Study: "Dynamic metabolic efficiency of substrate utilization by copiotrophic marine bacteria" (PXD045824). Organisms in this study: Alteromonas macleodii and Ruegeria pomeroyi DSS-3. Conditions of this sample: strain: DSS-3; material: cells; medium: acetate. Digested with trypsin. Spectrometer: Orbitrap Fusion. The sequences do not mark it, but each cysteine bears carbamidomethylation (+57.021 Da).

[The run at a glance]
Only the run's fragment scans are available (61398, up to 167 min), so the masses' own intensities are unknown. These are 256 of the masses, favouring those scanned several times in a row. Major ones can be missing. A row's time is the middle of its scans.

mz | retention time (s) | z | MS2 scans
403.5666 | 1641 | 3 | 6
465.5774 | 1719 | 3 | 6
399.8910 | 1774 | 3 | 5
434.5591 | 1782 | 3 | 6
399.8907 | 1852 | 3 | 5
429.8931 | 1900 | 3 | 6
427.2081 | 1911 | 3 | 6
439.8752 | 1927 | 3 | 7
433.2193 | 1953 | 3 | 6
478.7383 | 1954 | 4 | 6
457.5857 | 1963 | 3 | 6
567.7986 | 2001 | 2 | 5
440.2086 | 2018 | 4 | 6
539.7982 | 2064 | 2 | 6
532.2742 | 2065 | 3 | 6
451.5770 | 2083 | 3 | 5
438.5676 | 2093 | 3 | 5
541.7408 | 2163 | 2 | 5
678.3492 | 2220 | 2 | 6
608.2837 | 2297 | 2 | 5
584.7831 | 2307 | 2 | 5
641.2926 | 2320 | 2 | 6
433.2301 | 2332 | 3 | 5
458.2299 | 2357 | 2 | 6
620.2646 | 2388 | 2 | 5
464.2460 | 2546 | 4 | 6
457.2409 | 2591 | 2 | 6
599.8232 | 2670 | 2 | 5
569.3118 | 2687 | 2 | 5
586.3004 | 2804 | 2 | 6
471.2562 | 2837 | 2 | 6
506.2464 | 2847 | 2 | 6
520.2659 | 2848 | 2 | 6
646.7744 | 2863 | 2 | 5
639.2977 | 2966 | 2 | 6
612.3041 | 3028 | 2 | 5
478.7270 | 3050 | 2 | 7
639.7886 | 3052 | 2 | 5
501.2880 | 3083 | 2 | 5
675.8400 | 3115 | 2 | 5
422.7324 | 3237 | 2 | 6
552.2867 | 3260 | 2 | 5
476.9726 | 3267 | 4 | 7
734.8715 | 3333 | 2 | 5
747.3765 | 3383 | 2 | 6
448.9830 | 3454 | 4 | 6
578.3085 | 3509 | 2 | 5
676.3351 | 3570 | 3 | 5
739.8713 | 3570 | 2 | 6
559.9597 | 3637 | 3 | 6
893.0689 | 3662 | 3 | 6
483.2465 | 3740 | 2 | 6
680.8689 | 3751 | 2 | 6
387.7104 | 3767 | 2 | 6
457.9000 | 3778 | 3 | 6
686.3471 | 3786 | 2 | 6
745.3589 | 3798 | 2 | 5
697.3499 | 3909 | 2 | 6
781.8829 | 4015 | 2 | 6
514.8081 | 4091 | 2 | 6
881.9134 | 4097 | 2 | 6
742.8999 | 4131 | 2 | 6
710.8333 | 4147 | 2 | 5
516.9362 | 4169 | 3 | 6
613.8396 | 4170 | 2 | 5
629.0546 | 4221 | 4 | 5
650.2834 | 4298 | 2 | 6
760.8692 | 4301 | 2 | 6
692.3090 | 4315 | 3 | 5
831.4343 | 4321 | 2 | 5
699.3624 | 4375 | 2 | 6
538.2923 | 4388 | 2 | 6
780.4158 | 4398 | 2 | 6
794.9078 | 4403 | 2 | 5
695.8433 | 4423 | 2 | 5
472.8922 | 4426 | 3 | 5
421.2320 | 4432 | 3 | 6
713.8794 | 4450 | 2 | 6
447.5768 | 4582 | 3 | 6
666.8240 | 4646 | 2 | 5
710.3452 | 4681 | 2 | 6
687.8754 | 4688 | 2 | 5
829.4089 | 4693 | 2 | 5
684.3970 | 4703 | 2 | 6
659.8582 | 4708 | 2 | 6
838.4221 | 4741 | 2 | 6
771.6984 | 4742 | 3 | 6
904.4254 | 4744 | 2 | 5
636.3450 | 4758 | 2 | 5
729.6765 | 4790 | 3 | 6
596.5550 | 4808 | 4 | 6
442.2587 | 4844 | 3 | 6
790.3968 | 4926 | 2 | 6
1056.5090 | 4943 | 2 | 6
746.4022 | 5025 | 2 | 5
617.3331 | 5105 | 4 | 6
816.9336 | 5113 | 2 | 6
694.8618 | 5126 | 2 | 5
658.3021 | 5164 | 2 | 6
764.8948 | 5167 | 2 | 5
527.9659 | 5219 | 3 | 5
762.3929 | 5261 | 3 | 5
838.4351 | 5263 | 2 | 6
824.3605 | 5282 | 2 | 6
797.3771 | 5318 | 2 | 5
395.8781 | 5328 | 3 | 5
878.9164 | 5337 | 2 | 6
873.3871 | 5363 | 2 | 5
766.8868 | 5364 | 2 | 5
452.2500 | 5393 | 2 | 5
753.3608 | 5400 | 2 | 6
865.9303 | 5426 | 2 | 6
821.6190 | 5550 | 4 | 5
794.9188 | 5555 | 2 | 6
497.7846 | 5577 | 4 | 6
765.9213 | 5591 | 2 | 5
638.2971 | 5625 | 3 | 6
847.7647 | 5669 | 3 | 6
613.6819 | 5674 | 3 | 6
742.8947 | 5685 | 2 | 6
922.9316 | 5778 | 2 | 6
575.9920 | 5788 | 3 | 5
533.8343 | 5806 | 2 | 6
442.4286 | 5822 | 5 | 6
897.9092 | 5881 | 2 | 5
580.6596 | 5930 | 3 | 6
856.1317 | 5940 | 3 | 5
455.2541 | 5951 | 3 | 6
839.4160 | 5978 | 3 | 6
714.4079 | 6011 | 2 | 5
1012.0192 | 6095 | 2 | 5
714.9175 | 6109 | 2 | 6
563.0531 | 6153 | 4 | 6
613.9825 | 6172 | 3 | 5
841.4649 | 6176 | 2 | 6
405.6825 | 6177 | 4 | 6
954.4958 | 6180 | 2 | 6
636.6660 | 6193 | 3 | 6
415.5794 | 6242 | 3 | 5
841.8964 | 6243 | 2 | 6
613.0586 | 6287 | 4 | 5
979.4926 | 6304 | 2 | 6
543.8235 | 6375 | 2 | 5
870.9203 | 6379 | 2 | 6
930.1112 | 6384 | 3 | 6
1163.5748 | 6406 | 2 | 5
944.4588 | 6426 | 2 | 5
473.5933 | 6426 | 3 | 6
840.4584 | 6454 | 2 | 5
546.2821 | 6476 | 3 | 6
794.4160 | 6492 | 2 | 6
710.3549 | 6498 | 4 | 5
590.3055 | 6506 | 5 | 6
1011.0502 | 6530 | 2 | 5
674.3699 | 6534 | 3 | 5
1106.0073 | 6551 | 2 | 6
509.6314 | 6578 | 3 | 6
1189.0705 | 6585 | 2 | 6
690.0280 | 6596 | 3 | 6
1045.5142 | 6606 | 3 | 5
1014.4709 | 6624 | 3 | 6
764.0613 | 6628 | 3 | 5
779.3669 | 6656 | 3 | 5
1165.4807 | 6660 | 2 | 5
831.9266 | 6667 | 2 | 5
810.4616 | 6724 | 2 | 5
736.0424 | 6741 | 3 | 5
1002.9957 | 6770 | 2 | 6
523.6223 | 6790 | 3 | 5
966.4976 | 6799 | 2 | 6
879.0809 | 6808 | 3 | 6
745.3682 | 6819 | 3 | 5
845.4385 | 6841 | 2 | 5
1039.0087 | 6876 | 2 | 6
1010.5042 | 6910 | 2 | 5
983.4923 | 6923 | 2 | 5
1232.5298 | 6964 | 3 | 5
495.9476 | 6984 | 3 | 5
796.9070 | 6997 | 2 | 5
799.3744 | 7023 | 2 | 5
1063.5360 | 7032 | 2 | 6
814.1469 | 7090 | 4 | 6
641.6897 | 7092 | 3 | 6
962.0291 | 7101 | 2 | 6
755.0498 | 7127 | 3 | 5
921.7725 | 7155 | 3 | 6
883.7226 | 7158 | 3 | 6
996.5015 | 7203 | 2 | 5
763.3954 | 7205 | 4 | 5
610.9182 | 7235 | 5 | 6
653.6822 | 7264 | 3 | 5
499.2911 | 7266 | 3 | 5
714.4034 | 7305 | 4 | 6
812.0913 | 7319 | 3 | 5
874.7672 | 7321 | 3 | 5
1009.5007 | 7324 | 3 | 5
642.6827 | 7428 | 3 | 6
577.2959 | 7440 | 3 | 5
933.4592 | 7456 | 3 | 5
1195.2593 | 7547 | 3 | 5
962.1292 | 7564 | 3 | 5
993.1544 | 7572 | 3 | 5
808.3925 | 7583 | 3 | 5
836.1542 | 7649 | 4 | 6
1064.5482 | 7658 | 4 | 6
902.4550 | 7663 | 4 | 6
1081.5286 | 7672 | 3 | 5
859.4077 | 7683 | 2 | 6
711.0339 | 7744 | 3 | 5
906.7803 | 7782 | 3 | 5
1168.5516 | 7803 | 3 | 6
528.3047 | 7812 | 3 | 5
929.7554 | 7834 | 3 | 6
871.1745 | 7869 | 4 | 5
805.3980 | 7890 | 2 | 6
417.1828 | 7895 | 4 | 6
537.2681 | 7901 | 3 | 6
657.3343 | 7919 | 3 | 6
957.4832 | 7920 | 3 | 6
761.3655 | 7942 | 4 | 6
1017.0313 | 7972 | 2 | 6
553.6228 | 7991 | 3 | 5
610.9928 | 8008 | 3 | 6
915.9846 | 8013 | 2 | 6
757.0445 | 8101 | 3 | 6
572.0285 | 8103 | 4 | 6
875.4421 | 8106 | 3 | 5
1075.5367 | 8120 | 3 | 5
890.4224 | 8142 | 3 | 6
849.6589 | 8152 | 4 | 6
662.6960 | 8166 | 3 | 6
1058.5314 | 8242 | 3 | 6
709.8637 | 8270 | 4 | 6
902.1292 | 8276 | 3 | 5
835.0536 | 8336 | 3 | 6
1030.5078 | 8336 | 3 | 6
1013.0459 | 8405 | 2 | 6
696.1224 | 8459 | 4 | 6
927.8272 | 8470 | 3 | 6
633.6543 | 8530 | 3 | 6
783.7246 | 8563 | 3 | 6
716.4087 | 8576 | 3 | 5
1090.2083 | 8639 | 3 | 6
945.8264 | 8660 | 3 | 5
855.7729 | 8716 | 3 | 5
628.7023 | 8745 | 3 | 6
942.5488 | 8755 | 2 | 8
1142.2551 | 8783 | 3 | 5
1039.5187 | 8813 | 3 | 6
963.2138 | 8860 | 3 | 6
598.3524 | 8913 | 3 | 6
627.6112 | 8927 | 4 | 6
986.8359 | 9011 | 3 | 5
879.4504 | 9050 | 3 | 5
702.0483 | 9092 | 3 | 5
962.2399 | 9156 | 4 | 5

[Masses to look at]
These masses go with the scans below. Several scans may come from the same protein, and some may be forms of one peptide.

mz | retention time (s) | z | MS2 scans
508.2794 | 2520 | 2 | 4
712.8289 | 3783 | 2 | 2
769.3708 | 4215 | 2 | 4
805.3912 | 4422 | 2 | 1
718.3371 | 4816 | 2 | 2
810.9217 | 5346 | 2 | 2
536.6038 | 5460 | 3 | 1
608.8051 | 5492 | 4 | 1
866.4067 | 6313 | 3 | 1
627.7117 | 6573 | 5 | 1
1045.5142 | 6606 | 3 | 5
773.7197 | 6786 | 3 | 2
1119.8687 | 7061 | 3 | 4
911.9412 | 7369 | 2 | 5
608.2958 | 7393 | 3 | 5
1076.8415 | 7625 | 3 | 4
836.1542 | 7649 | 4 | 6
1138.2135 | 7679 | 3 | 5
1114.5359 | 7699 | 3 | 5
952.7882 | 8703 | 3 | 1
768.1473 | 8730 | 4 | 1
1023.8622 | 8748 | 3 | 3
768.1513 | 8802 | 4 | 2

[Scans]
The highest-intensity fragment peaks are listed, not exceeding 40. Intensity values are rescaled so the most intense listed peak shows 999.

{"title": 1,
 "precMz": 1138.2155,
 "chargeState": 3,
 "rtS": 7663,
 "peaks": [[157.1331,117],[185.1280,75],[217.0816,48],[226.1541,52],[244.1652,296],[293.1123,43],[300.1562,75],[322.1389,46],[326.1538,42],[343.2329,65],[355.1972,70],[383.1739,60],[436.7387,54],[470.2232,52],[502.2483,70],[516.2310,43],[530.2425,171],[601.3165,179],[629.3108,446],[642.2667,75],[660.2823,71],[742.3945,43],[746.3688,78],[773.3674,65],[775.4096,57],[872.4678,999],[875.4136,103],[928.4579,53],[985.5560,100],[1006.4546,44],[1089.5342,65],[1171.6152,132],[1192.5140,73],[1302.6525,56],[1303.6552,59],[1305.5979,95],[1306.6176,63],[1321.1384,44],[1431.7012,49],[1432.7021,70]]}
Top hit: ALDTDSGIASYAAPEKDLYEMGEIPPMGFVPK
Match confidence: high
Protein: Crotonyl-CoA reductase (ccrA, Q5LXF6)
Peak assignments:
a2: 157.13
b2: 185.13
int(DT): 217.08
y2-H2O: 226.15
y2: 244.17
int(YE): 293.11
b3: 300.16
int(ASY): 322.14
int(PPM): 326.15
y3: 343.23
int(PEK): 355.20
int(PPMG): 383.17
y8++: 436.74
int(PEKD): 470.22
b5: 516.23
int(PPMGF): 530.24
int(PPMGFV): 629.31
b7-H2O: 642.27
b7: 660.28
int(PEKDLY): 746.37
b8: 773.37
y7: 775.41
y8: 872.47
y9: 985.56
y11: 1171.62
y12: 1302.65
y12 M+1: 1303.66
y13: 1431.70
y13 M+1: 1432.70

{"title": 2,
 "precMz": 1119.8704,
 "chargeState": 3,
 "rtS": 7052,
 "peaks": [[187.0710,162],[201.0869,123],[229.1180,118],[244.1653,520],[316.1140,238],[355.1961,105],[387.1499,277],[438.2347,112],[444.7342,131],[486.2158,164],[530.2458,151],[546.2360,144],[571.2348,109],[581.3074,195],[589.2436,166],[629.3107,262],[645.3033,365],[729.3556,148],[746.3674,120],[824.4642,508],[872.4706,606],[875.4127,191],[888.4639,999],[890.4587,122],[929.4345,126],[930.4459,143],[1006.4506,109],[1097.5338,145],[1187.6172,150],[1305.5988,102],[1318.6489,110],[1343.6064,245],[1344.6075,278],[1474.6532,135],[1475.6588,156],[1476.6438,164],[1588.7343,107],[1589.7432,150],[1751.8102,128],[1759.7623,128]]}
Top hit: LDTDSGIASYAAPEKDLYEMGEIPPM(ox)GFVPK
Match confidence: low
Protein: Crotonyl-CoA reductase (ccrA, Q5LXF6), if the peptide is right
Peak assignments:
b2: 229.12
y2: 244.17
int(PEK): 355.20
y8++: 444.73
int(PPM(ox)GF): 546.24
b6-H2O: 571.23
b6: 589.24
int(PPM(ox)GFV): 645.30
int(PEKDLY): 746.37
y8-CH4SO: 824.46
y8: 888.46
y11: 1187.62
y12: 1318.65

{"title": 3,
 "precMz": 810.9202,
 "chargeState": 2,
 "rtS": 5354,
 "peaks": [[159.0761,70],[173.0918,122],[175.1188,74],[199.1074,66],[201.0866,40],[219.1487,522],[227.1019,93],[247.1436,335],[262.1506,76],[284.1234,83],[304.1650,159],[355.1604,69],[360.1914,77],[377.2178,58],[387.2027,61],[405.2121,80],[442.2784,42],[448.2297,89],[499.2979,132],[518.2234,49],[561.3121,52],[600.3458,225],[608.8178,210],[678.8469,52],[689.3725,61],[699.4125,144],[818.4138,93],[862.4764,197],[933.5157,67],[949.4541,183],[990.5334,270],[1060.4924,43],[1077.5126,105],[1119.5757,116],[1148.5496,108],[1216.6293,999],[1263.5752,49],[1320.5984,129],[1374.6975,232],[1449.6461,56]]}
Top hit: FVGTPEGAYVTGPLGR
Match confidence: very high
Protein: Histidinol-phosphatase (SPO2958, Q5LP90)
Peak assignments:
int(GT): 159.08
y1: 175.12
int(TP): 199.11
a2: 219.15
int(PE): 227.10
b2: 247.14
int(PEG): 284.12
b3: 304.17
int(PEGA): 355.16
a4: 377.22
b4-H2O: 387.20
b4: 405.21
y4: 442.28
y5: 499.30
int(PEGAY): 518.22
y6: 600.35
y12++: 608.82
y14-H2O++: 678.85
y7: 699.41
y8: 862.48
y9: 933.52
y10: 990.53
y11: 1119.58
y12: 1216.63
y14: 1374.70
Probably co-isolated: TAEGDAQMEQLWSR [z=2] - b2 173.09, y2 262.15, y3 448.23, y4 561.31, y5 689.37, y6 818.41, y7 949.45, y8 1077.51, y9 1148.55, y10 1263.58, y11 1320.60, y12 1449.65

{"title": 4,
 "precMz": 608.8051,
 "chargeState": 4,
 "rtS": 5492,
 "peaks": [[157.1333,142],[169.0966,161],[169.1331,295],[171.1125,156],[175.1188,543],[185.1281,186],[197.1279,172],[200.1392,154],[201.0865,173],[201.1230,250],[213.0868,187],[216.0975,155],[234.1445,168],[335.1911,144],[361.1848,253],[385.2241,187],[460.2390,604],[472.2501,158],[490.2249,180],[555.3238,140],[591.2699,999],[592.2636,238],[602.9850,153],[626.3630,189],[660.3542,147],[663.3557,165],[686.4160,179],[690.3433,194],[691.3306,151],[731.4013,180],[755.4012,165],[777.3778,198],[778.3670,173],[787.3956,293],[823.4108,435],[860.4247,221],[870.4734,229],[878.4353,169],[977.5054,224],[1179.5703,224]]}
Top hit: RLDLGAENKLDTGFDPVTEADR
Match confidence: high
Protein: Histidinol-phosphatase (SPO2958, Q5LP90)
Peak assignments:
y1: 175.12
y3: 361.18
b3: 385.22
y4: 490.22
b5: 555.32
y5: 591.27
b6: 626.36
y6: 690.34
b7: 755.40
y7: 787.40
b15++: 823.41

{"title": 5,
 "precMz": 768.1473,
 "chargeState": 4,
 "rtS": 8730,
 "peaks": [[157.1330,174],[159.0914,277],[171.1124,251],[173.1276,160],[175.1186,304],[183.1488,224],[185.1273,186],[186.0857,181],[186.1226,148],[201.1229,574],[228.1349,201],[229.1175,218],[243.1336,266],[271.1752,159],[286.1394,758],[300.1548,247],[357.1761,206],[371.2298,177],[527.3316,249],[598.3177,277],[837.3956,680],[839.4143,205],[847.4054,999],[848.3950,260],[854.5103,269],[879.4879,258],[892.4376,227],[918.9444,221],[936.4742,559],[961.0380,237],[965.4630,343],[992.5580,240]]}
Top hit: AVDIQAPIALIEAAGGIVTDWQGGPAHEGGR
Match confidence: high
Protein: Histidinol-phosphatase (SPO2958, Q5LP90)
Peak assignments:
int(IA-CO): 157.13
imm W: 159.09
b2: 171.11
int(VT-CO): 173.13
y1: 175.12
int(IA): 185.13
int(QG): 186.09
int(VT): 201.12
int(GGI): 228.13
int(DI): 229.12
int(IE): 243.13
b3: 286.14
int(DIQ): 357.18
int(GIVT): 371.23
b6: 598.32
y9: 837.40
y17++: 847.41
b9: 879.49

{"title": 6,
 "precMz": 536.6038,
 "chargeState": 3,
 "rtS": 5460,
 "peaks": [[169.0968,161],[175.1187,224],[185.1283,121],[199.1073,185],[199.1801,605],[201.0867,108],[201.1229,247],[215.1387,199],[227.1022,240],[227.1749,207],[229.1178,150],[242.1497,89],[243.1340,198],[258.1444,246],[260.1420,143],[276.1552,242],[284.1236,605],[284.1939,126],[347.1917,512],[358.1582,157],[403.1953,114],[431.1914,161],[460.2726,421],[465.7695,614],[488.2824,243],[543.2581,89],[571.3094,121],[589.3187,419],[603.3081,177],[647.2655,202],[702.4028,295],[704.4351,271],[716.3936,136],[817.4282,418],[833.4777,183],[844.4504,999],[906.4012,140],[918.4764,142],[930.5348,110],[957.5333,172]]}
Top hit: MKPADFTDLEIAEK
Match confidence: very high
Protein: Histidinol-phosphatase (SPO2958, Q5LP90)
Peak assignments:
y2-H2O: 258.14
b2: 260.14
y2: 276.16
int(PAD): 284.12
y3: 347.19
int(DLE): 358.16
int(PADF): 431.19
y4: 460.27
b5: 543.26
y5-H2O: 571.31
y5: 589.32
int(PADFTD): 647.27
y6: 702.40
y7: 817.43
b8: 906.40
y8: 918.48
Probably co-isolated: ILGALDLAER [z=2] - y1 175.12, b2 227.17, b3 284.19, y4 488.28, y5 603.31, y6 716.39, y8 844.45, y9 957.53

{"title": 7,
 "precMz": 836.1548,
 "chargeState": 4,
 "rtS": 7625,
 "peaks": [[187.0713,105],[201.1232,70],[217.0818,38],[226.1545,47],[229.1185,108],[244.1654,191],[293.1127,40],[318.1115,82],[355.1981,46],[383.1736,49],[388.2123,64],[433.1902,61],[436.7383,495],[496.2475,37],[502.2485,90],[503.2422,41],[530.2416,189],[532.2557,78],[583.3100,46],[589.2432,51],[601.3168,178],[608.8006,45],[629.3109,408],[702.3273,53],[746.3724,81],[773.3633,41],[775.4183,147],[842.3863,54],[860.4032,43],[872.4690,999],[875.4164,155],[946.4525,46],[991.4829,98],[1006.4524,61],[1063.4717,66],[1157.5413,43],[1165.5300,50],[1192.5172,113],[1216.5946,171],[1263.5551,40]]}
Compared with scan 1, this peptide measures about 71.03 Da lighter. Shared peaks include that scan's y2, y7, y8 and y8++. Moved by the same mass: that scan's b3 to 229.12 (b2 here), b7 to 589.24 (b6 here), b8 to 702.33 (b7 here).
Top hit: LDTDSGIASYAAPEKDLYEMGEIPPMGFVPK
Match confidence: high
Protein: Crotonyl-CoA reductase (ccrA, Q5LXF6)
Peak assignments:
int(GE): 187.07
a2: 201.12
int(DT): 217.08
y2-H2O: 226.15
b2: 229.12
y2: 244.17
int(YE): 293.11
int(EMG): 318.11
int(PEK): 355.20
int(PPMG): 383.17
y7++: 388.21
int(PMGF): 433.19
y8++: 436.74
int(PPMGF): 530.24
int(PMGFV): 532.26
int(PEKDL): 583.31
b6: 589.24
int(PPMGFV): 629.31
b7: 702.33
int(PEKDLY): 746.37
b8: 773.36
y7: 775.42
b9-H2O: 842.39
b9: 860.40
y8: 872.47
b12: 1165.53

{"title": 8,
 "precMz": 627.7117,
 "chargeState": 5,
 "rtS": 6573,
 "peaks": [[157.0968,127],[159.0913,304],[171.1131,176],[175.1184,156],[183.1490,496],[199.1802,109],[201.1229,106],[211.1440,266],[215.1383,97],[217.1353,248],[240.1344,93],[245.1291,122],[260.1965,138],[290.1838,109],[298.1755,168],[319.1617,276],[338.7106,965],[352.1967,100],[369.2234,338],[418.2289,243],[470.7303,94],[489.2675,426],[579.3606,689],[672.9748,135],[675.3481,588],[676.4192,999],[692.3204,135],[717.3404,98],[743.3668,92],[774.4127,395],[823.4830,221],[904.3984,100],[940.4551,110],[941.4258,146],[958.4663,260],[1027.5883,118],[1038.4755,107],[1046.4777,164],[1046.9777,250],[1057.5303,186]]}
Top hit: GVPISPFDGHGQPYHIAGSDASGIVWAVGDK
Match confidence: low
Protein: Crotonyl-CoA reductase (ccrA, Q5LXF6), if the peptide is right
Peak assignments:
b2: 157.10
imm W: 159.09
int(PIS): 298.18
y3: 319.16
y4: 418.23
y5: 489.27
y6: 675.35
y7: 774.41
b29+++: 958.47
Probably co-isolated: FPAAVEQASGVFPPLPPR [z=3] - y1 175.12, b2 245.13, y3 369.22, y5 579.36, b7 743.37, y7 823.48, b11 1057.53

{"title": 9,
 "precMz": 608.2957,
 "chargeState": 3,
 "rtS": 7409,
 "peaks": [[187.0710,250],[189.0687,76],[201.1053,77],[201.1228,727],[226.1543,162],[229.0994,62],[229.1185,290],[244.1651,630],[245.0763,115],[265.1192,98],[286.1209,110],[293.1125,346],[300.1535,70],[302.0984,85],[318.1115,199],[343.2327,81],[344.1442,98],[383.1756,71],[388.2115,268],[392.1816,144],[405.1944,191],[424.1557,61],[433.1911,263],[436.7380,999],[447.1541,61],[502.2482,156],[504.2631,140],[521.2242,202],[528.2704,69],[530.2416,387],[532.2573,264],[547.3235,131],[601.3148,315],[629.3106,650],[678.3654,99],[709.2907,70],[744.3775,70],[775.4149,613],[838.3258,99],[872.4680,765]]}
Compared with scan 7, the neutral mass is about 1518.72 Da lighter. The peaks in common include scan 7's y2, y7, y7++, y8 and y8++.
Top hit: DLYEMGEIPPMGFVPK
Match confidence: very high
Protein: Crotonyl-CoA reductase (ccrA, Q5LXF6)
Peak assignments:
int(GE): 187.07
int(MG): 189.07
int(PM-CO): 201.11
a2: 201.12
y2-H2O: 226.15
int(PM): 229.10
b2: 229.12
y2: 244.17
int(YE-CO): 265.12
int(PMG): 286.12
int(YE): 293.11
int(GEI): 300.15
int(EMG): 318.11
y3: 343.23
int(PPMG): 383.18
y7++: 388.21
b3: 392.18
int(YEM): 424.16
int(PMGF): 433.19
y8++: 436.74
int(EMGE): 447.15
b4: 521.22
int(PPMGF): 530.24
y14+++: 532.26
y5: 547.32
int(PPMGFV): 629.31
y6: 678.37
b6: 709.29
y7: 775.41
b7: 838.33
y8: 872.47

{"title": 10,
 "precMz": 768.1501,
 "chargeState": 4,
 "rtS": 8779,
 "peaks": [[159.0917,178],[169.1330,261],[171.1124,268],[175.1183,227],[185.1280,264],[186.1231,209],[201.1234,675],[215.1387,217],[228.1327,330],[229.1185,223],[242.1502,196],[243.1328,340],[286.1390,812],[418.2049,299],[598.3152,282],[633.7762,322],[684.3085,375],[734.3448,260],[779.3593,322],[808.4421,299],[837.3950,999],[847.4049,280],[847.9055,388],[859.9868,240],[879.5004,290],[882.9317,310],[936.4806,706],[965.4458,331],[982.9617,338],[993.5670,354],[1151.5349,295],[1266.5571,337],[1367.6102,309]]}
The same precursor as scan 5. Recurring here: scan 5's b2, b3, b6, b9, y1, y9 and y17++.
Top hit: AVDIQAPIALIEAAGGIVTDWQGGPAHEGGR
Match confidence: very high
Protein: Histidinol-phosphatase (SPO2958, Q5LP90)
Peak assignments:
imm W: 159.09
b2: 171.11
y1: 175.12
int(IA): 185.13
int(VT): 201.12
int(IE-CO): 215.14
int(GGI): 228.13
int(DI): 229.12
int(IQ): 242.15
int(IE): 243.13
b3: 286.14
y4: 418.20
b6: 598.32
y12++: 633.78
y13++: 684.31
b8: 808.44
y9: 837.40
y17++: 847.40
y17++ M+1: 847.91
b9: 879.50
y18++: 882.93
y10: 965.45
y20++: 982.96
y11: 1151.53
y12: 1266.56
y13: 1367.61

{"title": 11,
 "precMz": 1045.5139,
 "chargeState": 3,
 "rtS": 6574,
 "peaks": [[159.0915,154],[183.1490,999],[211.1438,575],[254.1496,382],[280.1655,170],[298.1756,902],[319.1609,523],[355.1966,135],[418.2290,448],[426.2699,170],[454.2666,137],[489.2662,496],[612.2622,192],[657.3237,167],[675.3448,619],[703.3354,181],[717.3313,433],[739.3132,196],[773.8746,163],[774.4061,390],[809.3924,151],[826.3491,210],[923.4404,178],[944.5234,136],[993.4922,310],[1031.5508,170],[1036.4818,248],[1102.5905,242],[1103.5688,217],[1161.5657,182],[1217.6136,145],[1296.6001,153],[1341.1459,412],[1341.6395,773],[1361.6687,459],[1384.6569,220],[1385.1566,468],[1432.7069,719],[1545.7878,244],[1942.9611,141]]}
Top hit: GVPISPFDGHGQPYHIAGSDASGIVWAVGDK
Match confidence: very high
Protein: Crotonyl-CoA reductase (ccrA, Q5LXF6)
Peak assignments:
imm W: 159.09
int(PI-CO): 183.15
int(PI): 211.14
b3: 254.15
int(PIS-H2O): 280.17
int(PIS): 298.18
y3: 319.16
y4: 418.23
a5: 426.27
b5: 454.27
y5: 489.27
int(PISPFD): 657.32
y6: 675.34
y7: 774.41
y9: 944.52
y10: 1031.55
y11: 1102.59
y23++: 1161.57
y12: 1217.61
y26++: 1341.15
y26++ M+1: 1341.64
y14: 1361.67
y27++: 1384.66
y27++ M+1: 1385.16
y15: 1432.71
y16: 1545.79
y19: 1942.96

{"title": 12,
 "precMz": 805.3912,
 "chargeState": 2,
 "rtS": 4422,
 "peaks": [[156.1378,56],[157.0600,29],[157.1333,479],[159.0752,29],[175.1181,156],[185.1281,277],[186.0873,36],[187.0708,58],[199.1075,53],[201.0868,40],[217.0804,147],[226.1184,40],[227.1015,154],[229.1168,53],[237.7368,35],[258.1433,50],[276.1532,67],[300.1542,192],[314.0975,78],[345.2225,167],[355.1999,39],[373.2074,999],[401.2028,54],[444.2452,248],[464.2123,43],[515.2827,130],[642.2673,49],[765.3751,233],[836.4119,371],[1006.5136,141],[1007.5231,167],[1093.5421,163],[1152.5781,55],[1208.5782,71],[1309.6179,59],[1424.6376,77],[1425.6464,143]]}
Top hit: ALDTDSGIASYAAPEK via the M+1 peak
Match confidence: very high
Protein: Crotonyl-CoA reductase (ccrA, Q5LXF6)
Peak assignments:
a2: 157.13
int(AS): 159.08
b2: 185.13
int(PE-CO): 199.11
int(DT): 217.08
int(PE): 227.10
int(LD): 229.12
y2-H2O: 258.14
y2: 276.15
b3: 300.15
y3-H2O: 355.20
y3: 373.21
b4: 401.20
y4: 444.25
y5: 515.28
b7-H2O: 642.27
y7: 765.38
y8: 836.41
y10: 1006.51
y10 M+1: 1007.52
y11: 1093.54
y12: 1208.58
y13: 1309.62
y14: 1424.64
y14 M+1: 1425.65

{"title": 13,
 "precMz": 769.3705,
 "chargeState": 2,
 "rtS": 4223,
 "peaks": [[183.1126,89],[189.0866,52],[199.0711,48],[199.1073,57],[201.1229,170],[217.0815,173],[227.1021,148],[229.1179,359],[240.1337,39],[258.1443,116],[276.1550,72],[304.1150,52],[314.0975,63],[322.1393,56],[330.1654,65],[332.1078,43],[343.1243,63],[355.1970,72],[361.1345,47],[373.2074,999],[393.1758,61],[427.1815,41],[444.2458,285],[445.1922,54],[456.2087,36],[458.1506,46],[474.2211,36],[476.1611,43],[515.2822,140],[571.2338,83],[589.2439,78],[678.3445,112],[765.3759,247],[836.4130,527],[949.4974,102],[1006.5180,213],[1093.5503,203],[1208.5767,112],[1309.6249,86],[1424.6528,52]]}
Top hit: LDTDSGIASYAAPEK
Match confidence: very high
Protein: Crotonyl-CoA reductase (ccrA, Q5LXF6)
Peak assignments:
int(DT-CO): 189.09
int(DT-H2O): 199.07
int(PE-CO): 199.11
a2: 201.12
int(DT): 217.08
int(PE): 227.10
b2: 229.12
int(AAP): 240.13
y2-H2O: 258.14
y2: 276.16
int(TDS): 304.12
int(DTD-H2O): 314.10
int(ASY): 322.14
b3: 330.17
int(DTD): 332.11
y3-H2O: 355.20
int(TDSG): 361.13
y3: 373.21
int(ASYA): 393.18
b4-H2O: 427.18
y4: 444.25
b4: 445.19
y5: 515.28
b6-H2O: 571.23
b6: 589.24
y6: 678.34
y7: 765.38
y8: 836.41
y9: 949.50
y10: 1006.52
y11: 1093.55
y12: 1208.58
y13: 1309.62
y14: 1424.65

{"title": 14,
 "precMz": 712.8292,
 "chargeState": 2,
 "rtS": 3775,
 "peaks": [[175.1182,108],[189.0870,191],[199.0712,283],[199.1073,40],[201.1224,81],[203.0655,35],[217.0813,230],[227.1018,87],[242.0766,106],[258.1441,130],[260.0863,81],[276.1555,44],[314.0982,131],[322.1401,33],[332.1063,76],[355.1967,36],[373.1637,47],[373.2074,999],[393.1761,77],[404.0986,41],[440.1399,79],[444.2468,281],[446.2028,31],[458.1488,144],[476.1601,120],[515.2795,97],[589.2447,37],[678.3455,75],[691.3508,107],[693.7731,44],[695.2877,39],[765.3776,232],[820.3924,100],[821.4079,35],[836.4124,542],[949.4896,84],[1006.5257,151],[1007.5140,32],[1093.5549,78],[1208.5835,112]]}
Against scan 13, the neutral mass is about 113.08 Da lighter. Shared peaks include that scan's y5, y6, y7, y8, y9, y10, y11 and y12. Moved by the same mass: that scan's b3 to 217.08 (b2 here), b4 to 332.11 (b3 here), b6 to 476.16 (b5 here).
Top hit: DTDSGIASYAAPEK
Match confidence: very high
Protein: Crotonyl-CoA reductase (ccrA, Q5LXF6)
Peak assignments:
a2: 189.09
b2-H2O: 199.07
int(PE-CO): 199.11
int(DS): 203.07
b2: 217.08
int(PE): 227.10
int(DSG-H2O): 242.08
y2-H2O: 258.14
int(DSG): 260.09
y2: 276.16
b3-H2O: 314.10
int(ASY): 322.14
b3: 332.11
y3-H2O: 355.20
y3: 373.21
int(ASYA): 393.18
y4: 444.25
b5-H2O: 458.15
b5: 476.16
y5: 515.28
b6: 589.24
y6: 678.35
y7: 765.38
y8: 836.41
y9: 949.49
y10: 1006.53
y11: 1093.55
y12: 1208.58

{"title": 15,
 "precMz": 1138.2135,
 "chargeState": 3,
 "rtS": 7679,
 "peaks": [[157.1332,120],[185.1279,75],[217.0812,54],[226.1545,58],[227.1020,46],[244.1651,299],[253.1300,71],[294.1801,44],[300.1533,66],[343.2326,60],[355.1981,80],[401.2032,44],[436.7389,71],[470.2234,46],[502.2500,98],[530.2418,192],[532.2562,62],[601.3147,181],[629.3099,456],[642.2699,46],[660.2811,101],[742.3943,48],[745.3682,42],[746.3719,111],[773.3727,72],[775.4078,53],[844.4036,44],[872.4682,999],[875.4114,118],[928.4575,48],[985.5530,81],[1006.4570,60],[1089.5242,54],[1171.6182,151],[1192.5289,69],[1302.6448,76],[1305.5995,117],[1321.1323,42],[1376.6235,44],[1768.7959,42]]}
Same precursor as scan 1 and at about the same time. Shared peaks include that scan's y2, y3, y7, y8, y8++, y9, y11 and y12.
Top hit: ALDTDSGIASYAAPEKDLYEMGEIPPMGFVPK
Match confidence: high
Protein: Crotonyl-CoA reductase (ccrA, Q5LXF6)
Peak assignments:
a2: 157.13
b2: 185.13
int(DT): 217.08
y2-H2O: 226.15
int(PE): 227.10
y2: 244.17
b3: 300.15
y3: 343.23
int(PEK): 355.20
b4: 401.20
y8++: 436.74
int(PEKD): 470.22
int(PPMGF): 530.24
int(PMGFV): 532.26
int(PPMGFV): 629.31
b7-H2O: 642.27
b7: 660.28
a8: 745.37
int(PEKDLY): 746.37
b8: 773.37
y7: 775.41
b9: 844.40
y8: 872.47
y9: 985.55
y11: 1171.62
y12: 1302.64

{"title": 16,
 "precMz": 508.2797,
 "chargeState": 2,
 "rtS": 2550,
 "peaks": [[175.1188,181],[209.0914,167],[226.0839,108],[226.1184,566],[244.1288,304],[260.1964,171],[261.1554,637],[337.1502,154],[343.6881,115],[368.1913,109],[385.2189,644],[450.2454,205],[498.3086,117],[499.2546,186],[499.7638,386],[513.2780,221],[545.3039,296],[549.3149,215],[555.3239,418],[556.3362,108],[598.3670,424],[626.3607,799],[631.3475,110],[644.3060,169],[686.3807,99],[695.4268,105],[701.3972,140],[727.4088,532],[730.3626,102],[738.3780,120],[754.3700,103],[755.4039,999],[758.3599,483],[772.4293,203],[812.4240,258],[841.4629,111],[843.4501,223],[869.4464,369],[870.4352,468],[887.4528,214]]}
Against scan 4, the neutral mass is about 1416.65 Da lighter. Shared peaks include that scan's b3, b5, b6 and b7.
Top hit: RLDLGAENK
Match confidence: very high
Protein: Histidinol-phosphatase (SPO2958, Q5LP90)
Peak assignments:
y2-NH3: 244.13
y2: 261.16
b3-NH3: 368.19
b3: 385.22
p-NH3++: 499.76
b5: 555.32
a6: 598.37
b6: 626.36
a7: 727.41
b7-NH3: 738.38
b7: 755.40
b8: 869.45

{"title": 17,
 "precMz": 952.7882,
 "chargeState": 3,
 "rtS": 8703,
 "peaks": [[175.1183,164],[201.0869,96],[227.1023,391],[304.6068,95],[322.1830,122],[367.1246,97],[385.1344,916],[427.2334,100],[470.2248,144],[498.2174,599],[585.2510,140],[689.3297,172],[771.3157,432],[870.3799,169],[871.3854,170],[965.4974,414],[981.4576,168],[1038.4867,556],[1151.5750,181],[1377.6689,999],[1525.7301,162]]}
Top hit: (pyro)-QGTDLSDAVLFTTFPELGSTAEEAAFR
Match confidence: high
Protein: Histidinol-phosphatase (SPO2958, Q5LP90)
Peak assignments:
y1: 175.12
int(AE): 201.09
int(PE): 227.10
y2: 322.18
b4-H2O: 367.12
b4: 385.13
a5: 470.22
b5: 498.22
b6: 585.25
y13++: 689.33
b8: 771.32
b9: 870.38
b9 M+1: 871.39
y9: 981.46
y10: 1038.49
y11: 1151.58
y13: 1377.67

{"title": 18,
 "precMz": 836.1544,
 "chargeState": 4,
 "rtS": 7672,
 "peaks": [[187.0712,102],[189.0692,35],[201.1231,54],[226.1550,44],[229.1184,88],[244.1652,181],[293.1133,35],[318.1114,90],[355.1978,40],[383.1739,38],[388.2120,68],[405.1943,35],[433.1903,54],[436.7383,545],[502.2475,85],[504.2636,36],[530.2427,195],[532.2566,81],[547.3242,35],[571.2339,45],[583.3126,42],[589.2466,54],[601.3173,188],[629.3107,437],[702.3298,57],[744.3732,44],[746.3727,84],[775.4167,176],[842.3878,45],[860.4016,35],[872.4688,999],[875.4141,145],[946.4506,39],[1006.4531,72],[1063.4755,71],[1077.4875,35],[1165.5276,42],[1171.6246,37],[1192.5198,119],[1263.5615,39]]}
The same precursor as scan 7. Shared peaks include scan 7's b7, b9, b12, y2, y7, y7++, y8 and y8++.
Top hit: LDTDSGIASYAAPEKDLYEMGEIPPMGFVPK
Match confidence: high
Protein: Crotonyl-CoA reductase (ccrA, Q5LXF6)
Peak assignments:
int(GE): 187.07
int(MG): 189.07
a2: 201.12
y2-H2O: 226.16
b2: 229.12
y2: 244.17
int(YE): 293.11
int(EMG): 318.11
int(PEK): 355.20
int(PPMG): 383.17
y7++: 388.21
int(PMGF): 433.19
y8++: 436.74
int(PPMGF): 530.24
int(PMGFV): 532.26
y5: 547.32
b6-H2O: 571.23
int(PEKDL): 583.31
b6: 589.25
int(PPMGFV): 629.31
b7: 702.33
int(PEKDLY): 746.37
y7: 775.42
b9-H2O: 842.39
b9: 860.40
y8: 872.47
b20-NH3++: 1077.49
b12: 1165.53
y11: 1171.62

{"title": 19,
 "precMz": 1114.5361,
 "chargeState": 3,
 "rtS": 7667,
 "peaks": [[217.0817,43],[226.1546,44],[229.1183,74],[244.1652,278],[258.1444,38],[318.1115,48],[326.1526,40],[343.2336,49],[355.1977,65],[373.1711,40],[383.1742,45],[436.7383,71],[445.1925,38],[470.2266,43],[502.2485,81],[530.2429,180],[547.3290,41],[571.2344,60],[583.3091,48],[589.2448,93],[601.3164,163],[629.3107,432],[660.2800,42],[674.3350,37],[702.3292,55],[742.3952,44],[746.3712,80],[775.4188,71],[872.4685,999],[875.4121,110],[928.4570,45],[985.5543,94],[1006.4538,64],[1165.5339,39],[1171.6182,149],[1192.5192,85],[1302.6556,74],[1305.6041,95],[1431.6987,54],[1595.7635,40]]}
The same neutral mass as scan 18, at another charge and at about the same time. The peaks in common include scan 18's b7, b12, y2, y5, y7, y8, y8++ and y11.
Top hit: LDTDSGIASYAAPEKDLYEMGEIPPMGFVPK
Match confidence: high
Protein: Crotonyl-CoA reductase (ccrA, Q5LXF6)
Peak assignments:
int(DT): 217.08
y2-H2O: 226.15
b2: 229.12
y2: 244.17
int(EK): 258.14
int(EMG): 318.11
int(PPM): 326.15
y3: 343.23
int(PEK): 355.20
int(EKD): 373.17
int(PPMG): 383.17
y8++: 436.74
b4: 445.19
int(PEKD): 470.23
int(PPMGF): 530.24
y5: 547.33
b6-H2O: 571.23
int(PEKDL): 583.31
b6: 589.24
int(PPMGFV): 629.31
a7: 674.34
b7: 702.33
int(PEKDLY): 746.37
y7: 775.42
y8: 872.47
y9: 985.55
b12: 1165.53
y11: 1171.62
y12: 1302.66
y13: 1431.70

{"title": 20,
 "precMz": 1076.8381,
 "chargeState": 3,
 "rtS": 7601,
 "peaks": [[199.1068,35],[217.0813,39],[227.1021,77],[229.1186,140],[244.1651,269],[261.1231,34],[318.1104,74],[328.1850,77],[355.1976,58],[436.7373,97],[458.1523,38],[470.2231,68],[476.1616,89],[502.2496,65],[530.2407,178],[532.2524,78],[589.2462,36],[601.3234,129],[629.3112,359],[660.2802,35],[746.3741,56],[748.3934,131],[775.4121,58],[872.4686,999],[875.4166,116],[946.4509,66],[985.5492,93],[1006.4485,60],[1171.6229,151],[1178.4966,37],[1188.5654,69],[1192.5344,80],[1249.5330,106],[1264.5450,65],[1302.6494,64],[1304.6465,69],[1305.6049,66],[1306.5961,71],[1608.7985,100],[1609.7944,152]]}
Against scan 19, the neutral mass is about 113.09 Da lighter. The peaks in common include that scan's y2, y7, y8, y8++, y9, y11 and y12. Shifted by that mass: that scan's b6 to 476.16 (b5 here), b7 to 589.25 (b6 here).
Top hit: DTDSGIASYAAPEKDLYEMGEIPPMGFVPK
Match confidence: high
Protein: Crotonyl-CoA reductase (ccrA, Q5LXF6)
Peak assignments:
int(PE-CO): 199.11
b2: 217.08
int(PE): 227.10
int(DL): 229.12
y2: 244.17
int(EMG): 318.11
int(PEK): 355.20
y8++: 436.74
b5-H2O: 458.15
int(PEKD): 470.22
b5: 476.16
int(PPMGF): 530.24
b6: 589.25
int(PPMGFV): 629.31
b7: 660.28
int(PEKDLY): 746.37
y7: 775.41
y8: 872.47
y9: 985.55
y11: 1171.62
y12: 1302.65

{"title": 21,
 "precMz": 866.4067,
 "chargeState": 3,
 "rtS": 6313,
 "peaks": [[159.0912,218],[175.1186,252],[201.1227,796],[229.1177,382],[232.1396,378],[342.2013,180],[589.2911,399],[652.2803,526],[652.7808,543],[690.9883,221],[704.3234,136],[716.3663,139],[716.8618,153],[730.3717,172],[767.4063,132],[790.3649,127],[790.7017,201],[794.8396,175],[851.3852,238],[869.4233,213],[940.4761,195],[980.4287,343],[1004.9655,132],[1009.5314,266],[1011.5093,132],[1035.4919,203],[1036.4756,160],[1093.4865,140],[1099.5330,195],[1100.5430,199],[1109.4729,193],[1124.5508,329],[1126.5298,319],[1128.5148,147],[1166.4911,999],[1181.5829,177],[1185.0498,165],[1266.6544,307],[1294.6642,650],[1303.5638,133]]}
Top hit: DILADLRPDDGIHGEEFDEVEGR
Match confidence: very high
Protein: Histidinol-phosphatase (SPO2958, Q5LP90)
Peak assignments:
y1: 175.12
a2: 201.12
b2: 229.12
y2: 232.14
b3: 342.20
y5: 589.29
y11++: 652.28
y11++ M+1: 652.78
y6: 704.32
b13++: 716.37
b13++ M+1: 716.86
y21+++: 790.36
y21+++ M+1: 790.70
y14++: 794.84
y7: 851.39
y8: 980.43
b18++: 1004.97
b9: 1009.53
y18++: 1035.49
y9: 1109.47
b10: 1124.55
y20++: 1128.51
y10: 1166.49
b11: 1181.58
y21++: 1185.05
b12: 1294.66
y11: 1303.56

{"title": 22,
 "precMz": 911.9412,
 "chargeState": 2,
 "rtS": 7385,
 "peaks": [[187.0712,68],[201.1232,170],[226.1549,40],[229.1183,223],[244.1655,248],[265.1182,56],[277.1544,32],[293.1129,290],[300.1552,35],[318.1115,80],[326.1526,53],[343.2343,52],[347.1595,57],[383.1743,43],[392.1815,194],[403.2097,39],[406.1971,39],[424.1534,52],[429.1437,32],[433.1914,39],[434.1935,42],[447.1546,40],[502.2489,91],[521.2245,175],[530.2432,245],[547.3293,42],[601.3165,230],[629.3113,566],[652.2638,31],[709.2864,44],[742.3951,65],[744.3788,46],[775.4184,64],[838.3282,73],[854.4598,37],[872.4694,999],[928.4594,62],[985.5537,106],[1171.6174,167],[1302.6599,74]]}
The same neutral mass as scan 9, at another charge and at about the same time. Shared peaks include scan 9's b4, b6, b7, y2, y3, y5, y7 and y8.
Top hit: DLYEMGEIPPMGFVPK
Match confidence: very high
Protein: Crotonyl-CoA reductase (ccrA, Q5LXF6)
Peak assignments:
int(GE): 187.07
a2: 201.12
y2-H2O: 226.15
b2: 229.12
y2: 244.17
int(YE-CO): 265.12
int(LY): 277.15
int(YE): 293.11
int(GEI): 300.16
int(EMG): 318.11
int(PPM): 326.15
y3: 343.23
int(PPMG): 383.17
b3: 392.18
int(LYE): 406.20
int(YEM): 424.15
int(PMGF): 433.19
int(EMGE): 447.15
b4: 521.22
int(PPMGF): 530.24
y5: 547.33
int(PPMGFV): 629.31
b5: 652.26
b6: 709.29
y7: 775.42
b7: 838.33
y8: 872.47
y9: 985.55
y11: 1171.62
y12: 1302.66

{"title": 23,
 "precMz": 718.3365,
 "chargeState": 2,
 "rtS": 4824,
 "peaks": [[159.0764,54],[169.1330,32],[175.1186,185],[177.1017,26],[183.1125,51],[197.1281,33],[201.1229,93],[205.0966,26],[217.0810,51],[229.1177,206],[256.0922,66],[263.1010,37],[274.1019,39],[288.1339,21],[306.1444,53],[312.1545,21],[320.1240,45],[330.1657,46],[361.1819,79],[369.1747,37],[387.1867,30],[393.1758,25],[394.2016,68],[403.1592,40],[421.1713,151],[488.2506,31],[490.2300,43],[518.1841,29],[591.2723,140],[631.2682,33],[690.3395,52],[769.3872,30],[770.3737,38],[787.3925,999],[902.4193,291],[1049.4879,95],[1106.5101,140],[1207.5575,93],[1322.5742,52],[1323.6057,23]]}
Compared with scan 4, this peptide measures about 996.53 Da lighter. Recurring here: scan 4's y1, y3, y4, y5, y6 and y7.
Top hit: LDTGFDPVTEADR
Match confidence: very high
Protein: Histidinol-phosphatase (SPO2958, Q5LP90)
Peak assignments:
int(TG): 159.08
int(PV-CO): 169.13
y1: 175.12
int(GF-CO): 177.10
int(PV): 197.13
a2: 201.12
int(GF): 205.10
int(DT): 217.08
b2: 229.12
int(DTG-H2O): 256.09
int(FD): 263.10
int(DTG): 274.10
int(TGF-H2O): 288.13
int(TGF): 306.14
b3-H2O: 312.15
int(GFD): 320.12
b3: 330.17
y3: 361.18
b4-H2O: 369.17
b4: 387.19
y7++: 394.20
int(DTGF): 421.17
y4: 490.23
y5: 591.27
b6-H2O: 631.27
y6: 690.34
y7-H2O: 769.39
y7-NH3: 770.37
y7: 787.39
y8: 902.42
y9: 1049.49
y10: 1106.51
y11: 1207.56
y12: 1322.57

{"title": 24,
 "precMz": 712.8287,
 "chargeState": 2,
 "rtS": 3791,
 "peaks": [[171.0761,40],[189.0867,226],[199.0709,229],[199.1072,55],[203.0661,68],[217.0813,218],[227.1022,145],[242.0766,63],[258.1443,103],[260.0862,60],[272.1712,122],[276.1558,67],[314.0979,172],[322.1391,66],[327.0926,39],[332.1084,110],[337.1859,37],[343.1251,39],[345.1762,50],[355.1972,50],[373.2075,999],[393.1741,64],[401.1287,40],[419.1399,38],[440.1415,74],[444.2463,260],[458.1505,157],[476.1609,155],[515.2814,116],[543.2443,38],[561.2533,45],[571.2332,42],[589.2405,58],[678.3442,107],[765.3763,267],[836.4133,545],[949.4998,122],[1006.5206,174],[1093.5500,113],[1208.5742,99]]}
The same precursor as scan 14 and at about the same time. Shared peaks include scan 14's y5, y6, y7, y8, y9, y10, y11 and y12.
Top hit: DTDSGIASYAAPEK
Match confidence: very high
Protein: Crotonyl-CoA reductase (ccrA, Q5LXF6)
Peak assignments:
a2: 189.09
b2-H2O: 199.07
int(PE-CO): 199.11
int(DS): 203.07
b2: 217.08
int(PE): 227.10
int(DSG-H2O): 242.08
y2-H2O: 258.14
int(DSG): 260.09
y2: 276.16
b3-H2O: 314.10
int(ASY): 322.14
b3: 332.11
y3-H2O: 355.20
y3: 373.21
int(ASYA): 393.17
b4-H2O: 401.13
b4: 419.14
y4: 444.25
b5-H2O: 458.15
b5: 476.16
y5: 515.28
a6: 561.25
b6-H2O: 571.23
b6: 589.24
y6: 678.34
y7: 765.38
y8: 836.41
y9: 949.50
y10: 1006.52
y11: 1093.55
y12: 1208.57

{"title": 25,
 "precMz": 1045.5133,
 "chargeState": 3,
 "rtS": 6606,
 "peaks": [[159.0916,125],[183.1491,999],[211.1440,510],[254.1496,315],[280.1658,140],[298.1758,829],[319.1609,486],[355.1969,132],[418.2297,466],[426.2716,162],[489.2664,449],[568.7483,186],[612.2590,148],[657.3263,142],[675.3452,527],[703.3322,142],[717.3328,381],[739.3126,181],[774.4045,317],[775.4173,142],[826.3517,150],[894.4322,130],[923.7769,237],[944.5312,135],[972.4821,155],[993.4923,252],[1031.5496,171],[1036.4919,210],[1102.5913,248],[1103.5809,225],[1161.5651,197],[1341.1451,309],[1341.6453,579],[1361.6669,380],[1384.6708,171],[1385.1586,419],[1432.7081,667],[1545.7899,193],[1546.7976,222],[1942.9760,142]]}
The same precursor as scan 11. Shared peaks include that scan's y10, y11, y14, y15, y16, y19, y23++ and y26++.
Top hit: GVPISPFDGHGQPYHIAGSDASGIVWAVGDK
Match confidence: very high
Protein: Crotonyl-CoA reductase (ccrA, Q5LXF6)
Peak assignments:
imm W: 159.09
int(PI-CO): 183.15
int(PI): 211.14
b3: 254.15
int(PIS-H2O): 280.17
int(PIS): 298.18
y3: 319.16
y4: 418.23
y5: 489.27
int(PISPFD): 657.33
y6: 675.35
y10: 1031.55
y11: 1102.59
y23++: 1161.57
y26++: 1341.15
y26++ M+1: 1341.65
y14: 1361.67
y15: 1432.71
y16: 1545.79
y16 M+1: 1546.80
y19: 1942.98

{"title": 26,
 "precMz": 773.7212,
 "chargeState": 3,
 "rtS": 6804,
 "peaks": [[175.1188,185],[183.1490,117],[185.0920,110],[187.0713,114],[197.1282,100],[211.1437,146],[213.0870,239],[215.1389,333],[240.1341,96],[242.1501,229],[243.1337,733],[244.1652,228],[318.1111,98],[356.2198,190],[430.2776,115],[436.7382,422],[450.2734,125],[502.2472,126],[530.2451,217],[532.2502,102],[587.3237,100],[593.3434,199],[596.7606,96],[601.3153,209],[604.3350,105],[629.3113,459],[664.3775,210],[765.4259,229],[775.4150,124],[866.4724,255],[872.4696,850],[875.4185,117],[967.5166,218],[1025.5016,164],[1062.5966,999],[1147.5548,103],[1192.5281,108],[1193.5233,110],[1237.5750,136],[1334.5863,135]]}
Against scan 22, the neutral mass is about 496.27 Da heavier. Recurring here: that scan's y2, y7 and y8. Moved by the same mass: scan 22's b7 to 1334.59 (b12 here).
Top hit: AAPEKDLYEMGEIPPMGFVPK
Match confidence: high
Protein: Crotonyl-CoA reductase (ccrA, Q5LXF6)
Peak assignments:
b3: 240.13
y2: 244.17
int(EMG): 318.11
y8++: 436.74
int(PPMGF): 530.25
int(PPMGFV): 629.31
y7: 775.42
y8: 872.47
b12: 1334.59

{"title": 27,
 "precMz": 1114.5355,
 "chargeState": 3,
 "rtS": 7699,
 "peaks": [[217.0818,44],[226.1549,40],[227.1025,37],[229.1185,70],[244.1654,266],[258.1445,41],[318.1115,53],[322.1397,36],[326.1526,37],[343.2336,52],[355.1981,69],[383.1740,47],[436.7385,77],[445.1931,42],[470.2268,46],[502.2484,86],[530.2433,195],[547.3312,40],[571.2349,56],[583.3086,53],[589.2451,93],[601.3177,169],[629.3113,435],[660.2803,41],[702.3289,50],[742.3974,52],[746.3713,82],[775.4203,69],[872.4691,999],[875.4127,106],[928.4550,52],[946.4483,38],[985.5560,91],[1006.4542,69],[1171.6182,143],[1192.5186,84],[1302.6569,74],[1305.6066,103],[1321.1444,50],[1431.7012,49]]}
The same precursor as scan 19. Shared peaks include scan 19's y3, y7, y8, y8++, y9, y11, y12 and y13.
Top hit: LDTDSGIASYAAPEKDLYEMGEIPPMGFVPK
Match confidence: high
Protein: Crotonyl-CoA reductase (ccrA, Q5LXF6)
Peak assignments:
int(DT): 217.08
y2-H2O: 226.15
int(PE): 227.10
b2: 229.12
y2: 244.17
int(EK): 258.14
int(EMG): 318.11
int(ASY): 322.14
int(PPM): 326.15
y3: 343.23
int(PEK): 355.20
int(PPMG): 383.17
y8++: 436.74
b4: 445.19
int(PEKD): 470.23
int(PPMGF): 530.24
b6-H2O: 571.23
int(PEKDL): 583.31
b6: 589.25
int(PPMGFV): 629.31
b7: 702.33
int(PEKDLY): 746.37
y7: 775.42
y8: 872.47
y9: 985.56
y11: 1171.62
y12: 1302.66
y13: 1431.70

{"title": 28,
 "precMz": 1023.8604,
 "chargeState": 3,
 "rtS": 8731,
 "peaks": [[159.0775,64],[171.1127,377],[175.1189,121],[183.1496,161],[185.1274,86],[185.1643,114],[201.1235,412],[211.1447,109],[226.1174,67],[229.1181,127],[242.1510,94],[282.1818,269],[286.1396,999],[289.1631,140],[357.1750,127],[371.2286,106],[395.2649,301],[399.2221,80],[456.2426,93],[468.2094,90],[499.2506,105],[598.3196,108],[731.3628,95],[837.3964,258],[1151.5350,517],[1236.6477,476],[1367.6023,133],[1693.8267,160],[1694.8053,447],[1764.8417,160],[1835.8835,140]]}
The same neutral mass as scan 5, in a different charge state and at about the same time. Shared peaks include scan 5's b2, b3, b6, y1 and y9.
Top hit: AVDIQAPIALIEAAGGIVTDWQGGPAHEGGR
Match confidence: high
Protein: Histidinol-phosphatase (SPO2958, Q5LP90)
Peak assignments:
b2: 171.11
y1: 175.12
int(PI-CO): 183.15
int(IA): 185.13
int(VT): 201.12
int(PI): 211.14
int(GPA): 226.12
int(DI): 229.12
int(IQ): 242.15
int(API): 282.18
b3: 286.14
y3: 289.16
int(DIQ): 357.18
a4: 371.23
int(PIAL): 395.26
b4: 399.22
int(VDIQ): 456.24
b6: 598.32
y9: 837.40
y11: 1151.54
y13: 1367.60
y18: 1764.84
y19: 1835.88

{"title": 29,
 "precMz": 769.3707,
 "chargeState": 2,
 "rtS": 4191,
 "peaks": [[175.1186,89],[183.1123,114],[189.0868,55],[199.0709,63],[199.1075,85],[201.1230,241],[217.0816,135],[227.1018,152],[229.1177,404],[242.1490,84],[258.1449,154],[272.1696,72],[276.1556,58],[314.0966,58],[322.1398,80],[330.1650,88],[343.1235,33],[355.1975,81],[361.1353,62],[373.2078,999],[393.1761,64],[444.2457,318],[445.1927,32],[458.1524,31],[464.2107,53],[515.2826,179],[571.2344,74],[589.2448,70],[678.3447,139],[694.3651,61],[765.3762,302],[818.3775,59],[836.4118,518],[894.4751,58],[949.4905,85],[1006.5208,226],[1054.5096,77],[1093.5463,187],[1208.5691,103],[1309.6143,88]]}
The same precursor as scan 13. The peaks in common include scan 13's y6, y7, y8, y9, y10, y11, y12 and y13.
Top hit: LDTDSGIASYAAPEK
Match confidence: very high
Protein: Crotonyl-CoA reductase (ccrA, Q5LXF6)
Peak assignments:
int(DT-CO): 189.09
int(DT-H2O): 199.07
int(PE-CO): 199.11
a2: 201.12
int(DT): 217.08
int(PE): 227.10
b2: 229.12
int(GIA): 242.15
y2-H2O: 258.14
y2: 276.16
int(ASY): 322.14
b3: 330.17
y3-H2O: 355.20
int(TDSG): 361.14
y3: 373.21
int(ASYA): 393.18
y4: 444.25
b4: 445.19
y5: 515.28
b6-H2O: 571.23
b6: 589.24
y6: 678.34
y7: 765.38
y8: 836.41
y9: 949.49
y10: 1006.52
y11: 1093.55
y12: 1208.57
y13: 1309.61

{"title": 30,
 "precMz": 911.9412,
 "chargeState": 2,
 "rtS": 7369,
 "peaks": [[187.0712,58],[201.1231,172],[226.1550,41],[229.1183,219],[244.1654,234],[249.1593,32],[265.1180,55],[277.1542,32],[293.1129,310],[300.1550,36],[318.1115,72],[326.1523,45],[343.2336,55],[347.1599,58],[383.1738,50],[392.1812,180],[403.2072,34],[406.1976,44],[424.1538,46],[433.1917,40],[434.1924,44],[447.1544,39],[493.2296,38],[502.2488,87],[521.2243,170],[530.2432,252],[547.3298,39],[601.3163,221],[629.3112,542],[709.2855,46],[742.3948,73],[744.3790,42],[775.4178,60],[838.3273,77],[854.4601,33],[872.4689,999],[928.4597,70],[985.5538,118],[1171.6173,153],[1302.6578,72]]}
Same precursor as scan 22 and at about the same time. Recurring here: scan 22's b7, y2, y3, y7, y8, y9, y11 and y12.
Top hit: DLYEMGEIPPMGFVPK
Match confidence: very high
Protein: Crotonyl-CoA reductase (ccrA, Q5LXF6)
Peak assignments:
int(GE): 187.07
a2: 201.12
y2-H2O: 226.16
b2: 229.12
y2: 244.17
int(LY-CO): 249.16
int(YE-CO): 265.12
int(LY): 277.15
int(YE): 293.11
int(GEI): 300.16
int(EMG): 318.11
int(PPM): 326.15
y3: 343.23
int(PPMG): 383.17
b3: 392.18
int(LYE): 406.20
int(YEM): 424.15
int(PMGF): 433.19
int(EMGE): 447.15
a4: 493.23
b4: 521.22
int(PPMGF): 530.24
int(PPMGFV): 629.31
b6: 709.29
y7: 775.42
b7: 838.33
y8: 872.47
y9: 985.55
y11: 1171.62
y12: 1302.66

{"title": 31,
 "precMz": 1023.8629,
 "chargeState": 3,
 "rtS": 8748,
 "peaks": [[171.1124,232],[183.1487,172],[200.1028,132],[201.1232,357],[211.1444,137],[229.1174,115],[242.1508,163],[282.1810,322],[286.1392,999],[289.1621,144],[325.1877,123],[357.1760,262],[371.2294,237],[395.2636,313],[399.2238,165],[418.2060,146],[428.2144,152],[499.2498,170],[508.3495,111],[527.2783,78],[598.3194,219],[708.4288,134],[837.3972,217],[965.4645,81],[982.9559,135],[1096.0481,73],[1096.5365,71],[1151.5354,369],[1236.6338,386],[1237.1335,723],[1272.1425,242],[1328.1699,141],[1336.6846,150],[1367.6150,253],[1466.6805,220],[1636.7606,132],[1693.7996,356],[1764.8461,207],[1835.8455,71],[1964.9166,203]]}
The same neutral mass as scan 10, at another charge. Shared peaks include scan 10's b3, b6, y4, y9, y10, y11, y13 and y20++.
Top hit: AVDIQAPIALIEAAGGIVTDWQGGPAHEGGR
Match confidence: very high
Protein: Histidinol-phosphatase (SPO2958, Q5LP90)
Peak assignments:
b2: 171.11
int(PI-CO): 183.15
int(QA): 200.10
int(VT): 201.12
int(PI): 211.14
int(DI): 229.12
int(IQ): 242.15
int(API): 282.18
b3: 286.14
y3: 289.16
int(DIQ): 357.18
a4: 371.23
int(PIAL): 395.26
b4: 399.22
y4: 418.21
int(DIQA): 428.21
int(PIALI): 508.35
b5: 527.28
b6: 598.32
y9: 837.40
y10: 965.46
y20++: 982.96
y22++: 1096.05
y11: 1151.54
y25++: 1236.63
y25++ M+1: 1237.13
y26++: 1272.14
y13: 1367.62
y14: 1466.68
y16: 1636.76
y17: 1693.80
y18: 1764.85
y20: 1964.92

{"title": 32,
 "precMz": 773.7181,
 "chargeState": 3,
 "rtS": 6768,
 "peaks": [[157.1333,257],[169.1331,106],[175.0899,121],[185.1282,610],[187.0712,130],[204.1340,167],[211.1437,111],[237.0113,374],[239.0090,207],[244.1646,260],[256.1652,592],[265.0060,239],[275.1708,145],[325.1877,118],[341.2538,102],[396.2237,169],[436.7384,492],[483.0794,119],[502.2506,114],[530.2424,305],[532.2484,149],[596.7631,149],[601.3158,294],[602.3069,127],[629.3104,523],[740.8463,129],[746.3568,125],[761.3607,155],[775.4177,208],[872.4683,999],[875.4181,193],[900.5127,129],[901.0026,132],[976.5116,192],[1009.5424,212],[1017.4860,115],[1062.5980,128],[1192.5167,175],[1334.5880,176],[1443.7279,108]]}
Same precursor as scan 26. Recurring here: scan 26's b12, y2, y7, y8 and y8++.
Top hit: AAPEKDLYEMGEIPPMGFVPK
Match confidence: high
Protein: Crotonyl-CoA reductase (ccrA, Q5LXF6)
Peak assignments:
y2: 244.16
y8++: 436.74
int(PPMGF): 530.24
int(PPMGFV): 629.31
y7: 775.42
y8: 872.47
b9: 1017.49
b12: 1334.59

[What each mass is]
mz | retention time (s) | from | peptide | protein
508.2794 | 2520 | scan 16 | RLDLGAENK | Histidinol-phosphatase (Q5LP90)
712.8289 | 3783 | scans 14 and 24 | DTDSGIASYAAPEK | ccrA
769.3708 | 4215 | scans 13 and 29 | LDTDSGIASYAAPEK | ccrA
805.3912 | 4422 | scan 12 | ALDTDSGIASYAAPEK via the M+1 peak | ccrA
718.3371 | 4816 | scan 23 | LDTGFDPVTEADR | Histidinol-phosphatase (Q5LP90)
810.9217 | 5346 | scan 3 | FVGTPEGAYVTGPLGR | Histidinol-phosphatase (Q5LP90)
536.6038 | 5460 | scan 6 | MKPADFTDLEIAEK | Histidinol-phosphatase (Q5LP90)
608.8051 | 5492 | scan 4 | RLDLGAENKLDTGFDPVTEADR | Histidinol-phosphatase (Q5LP90)
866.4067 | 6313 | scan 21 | DILADLRPDDGIHGEEFDEVEGR | Histidinol-phosphatase (Q5LP90)
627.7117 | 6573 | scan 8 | GVPISPFDGHGQPYHIAGSDASGIVWAVGDK (uncertain) | ccrA, if the peptide is right
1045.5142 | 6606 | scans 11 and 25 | GVPISPFDGHGQPYHIAGSDASGIVWAVGDK | ccrA
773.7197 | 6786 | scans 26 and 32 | AAPEKDLYEMGEIPPMGFVPK | ccrA
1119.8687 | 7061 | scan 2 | LDTDSGIASYAAPEKDLYEMGEIPPM(ox)GFVPK (uncertain) | ccrA, if the peptide is right
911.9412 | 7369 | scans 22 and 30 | DLYEMGEIPPMGFVPK | ccrA
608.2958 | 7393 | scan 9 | DLYEMGEIPPMGFVPK | ccrA
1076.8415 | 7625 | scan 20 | DTDSGIASYAAPEKDLYEMGEIPPMGFVPK | ccrA
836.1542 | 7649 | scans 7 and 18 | LDTDSGIASYAAPEKDLYEMGEIPPMGFVPK | ccrA
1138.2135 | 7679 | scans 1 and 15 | ALDTDSGIASYAAPEKDLYEMGEIPPMGFVPK | ccrA
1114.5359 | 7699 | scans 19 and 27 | LDTDSGIASYAAPEKDLYEMGEIPPMGFVPK | ccrA
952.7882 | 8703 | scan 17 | (pyro)-QGTDLSDAVLFTTFPELGSTAEEAAFR | Histidinol-phosphatase (Q5LP90)
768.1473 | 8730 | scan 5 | AVDIQAPIALIEAAGGIVTDWQGGPAHEGGR | Histidinol-phosphatase (Q5LP90)
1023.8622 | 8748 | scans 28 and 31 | AVDIQAPIALIEAAGGIVTDWQGGPAHEGGR | Histidinol-phosphatase (Q5LP90)
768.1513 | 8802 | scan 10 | AVDIQAPIALIEAAGGIVTDWQGGPAHEGGR | Histidinol-phosphatase (Q5LP90)

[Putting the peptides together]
- Scans 1, 7, 9, 11, 12, 13, 14, 15, 18, 19, 20, 22, 24, 25, 26, 27, 29, 30 and 32: 9 peptides of Crotonyl-CoA reductase (ccrA, Q5LXF6). These scans cover residues 2-33 and 86-116 of its 428 residues. Scans 2 and 8 may belong here too.
- Scans 3, 4, 5, 6, 10, 16, 17, 21, 23, 28 and 31: 8 peptides of Histidinol-phosphatase (SPO2958, Q5LP90). These scans cover residues 1-14, 29-50, 58-80, 129-144, 151-177 and 213-243 of its 263 residues.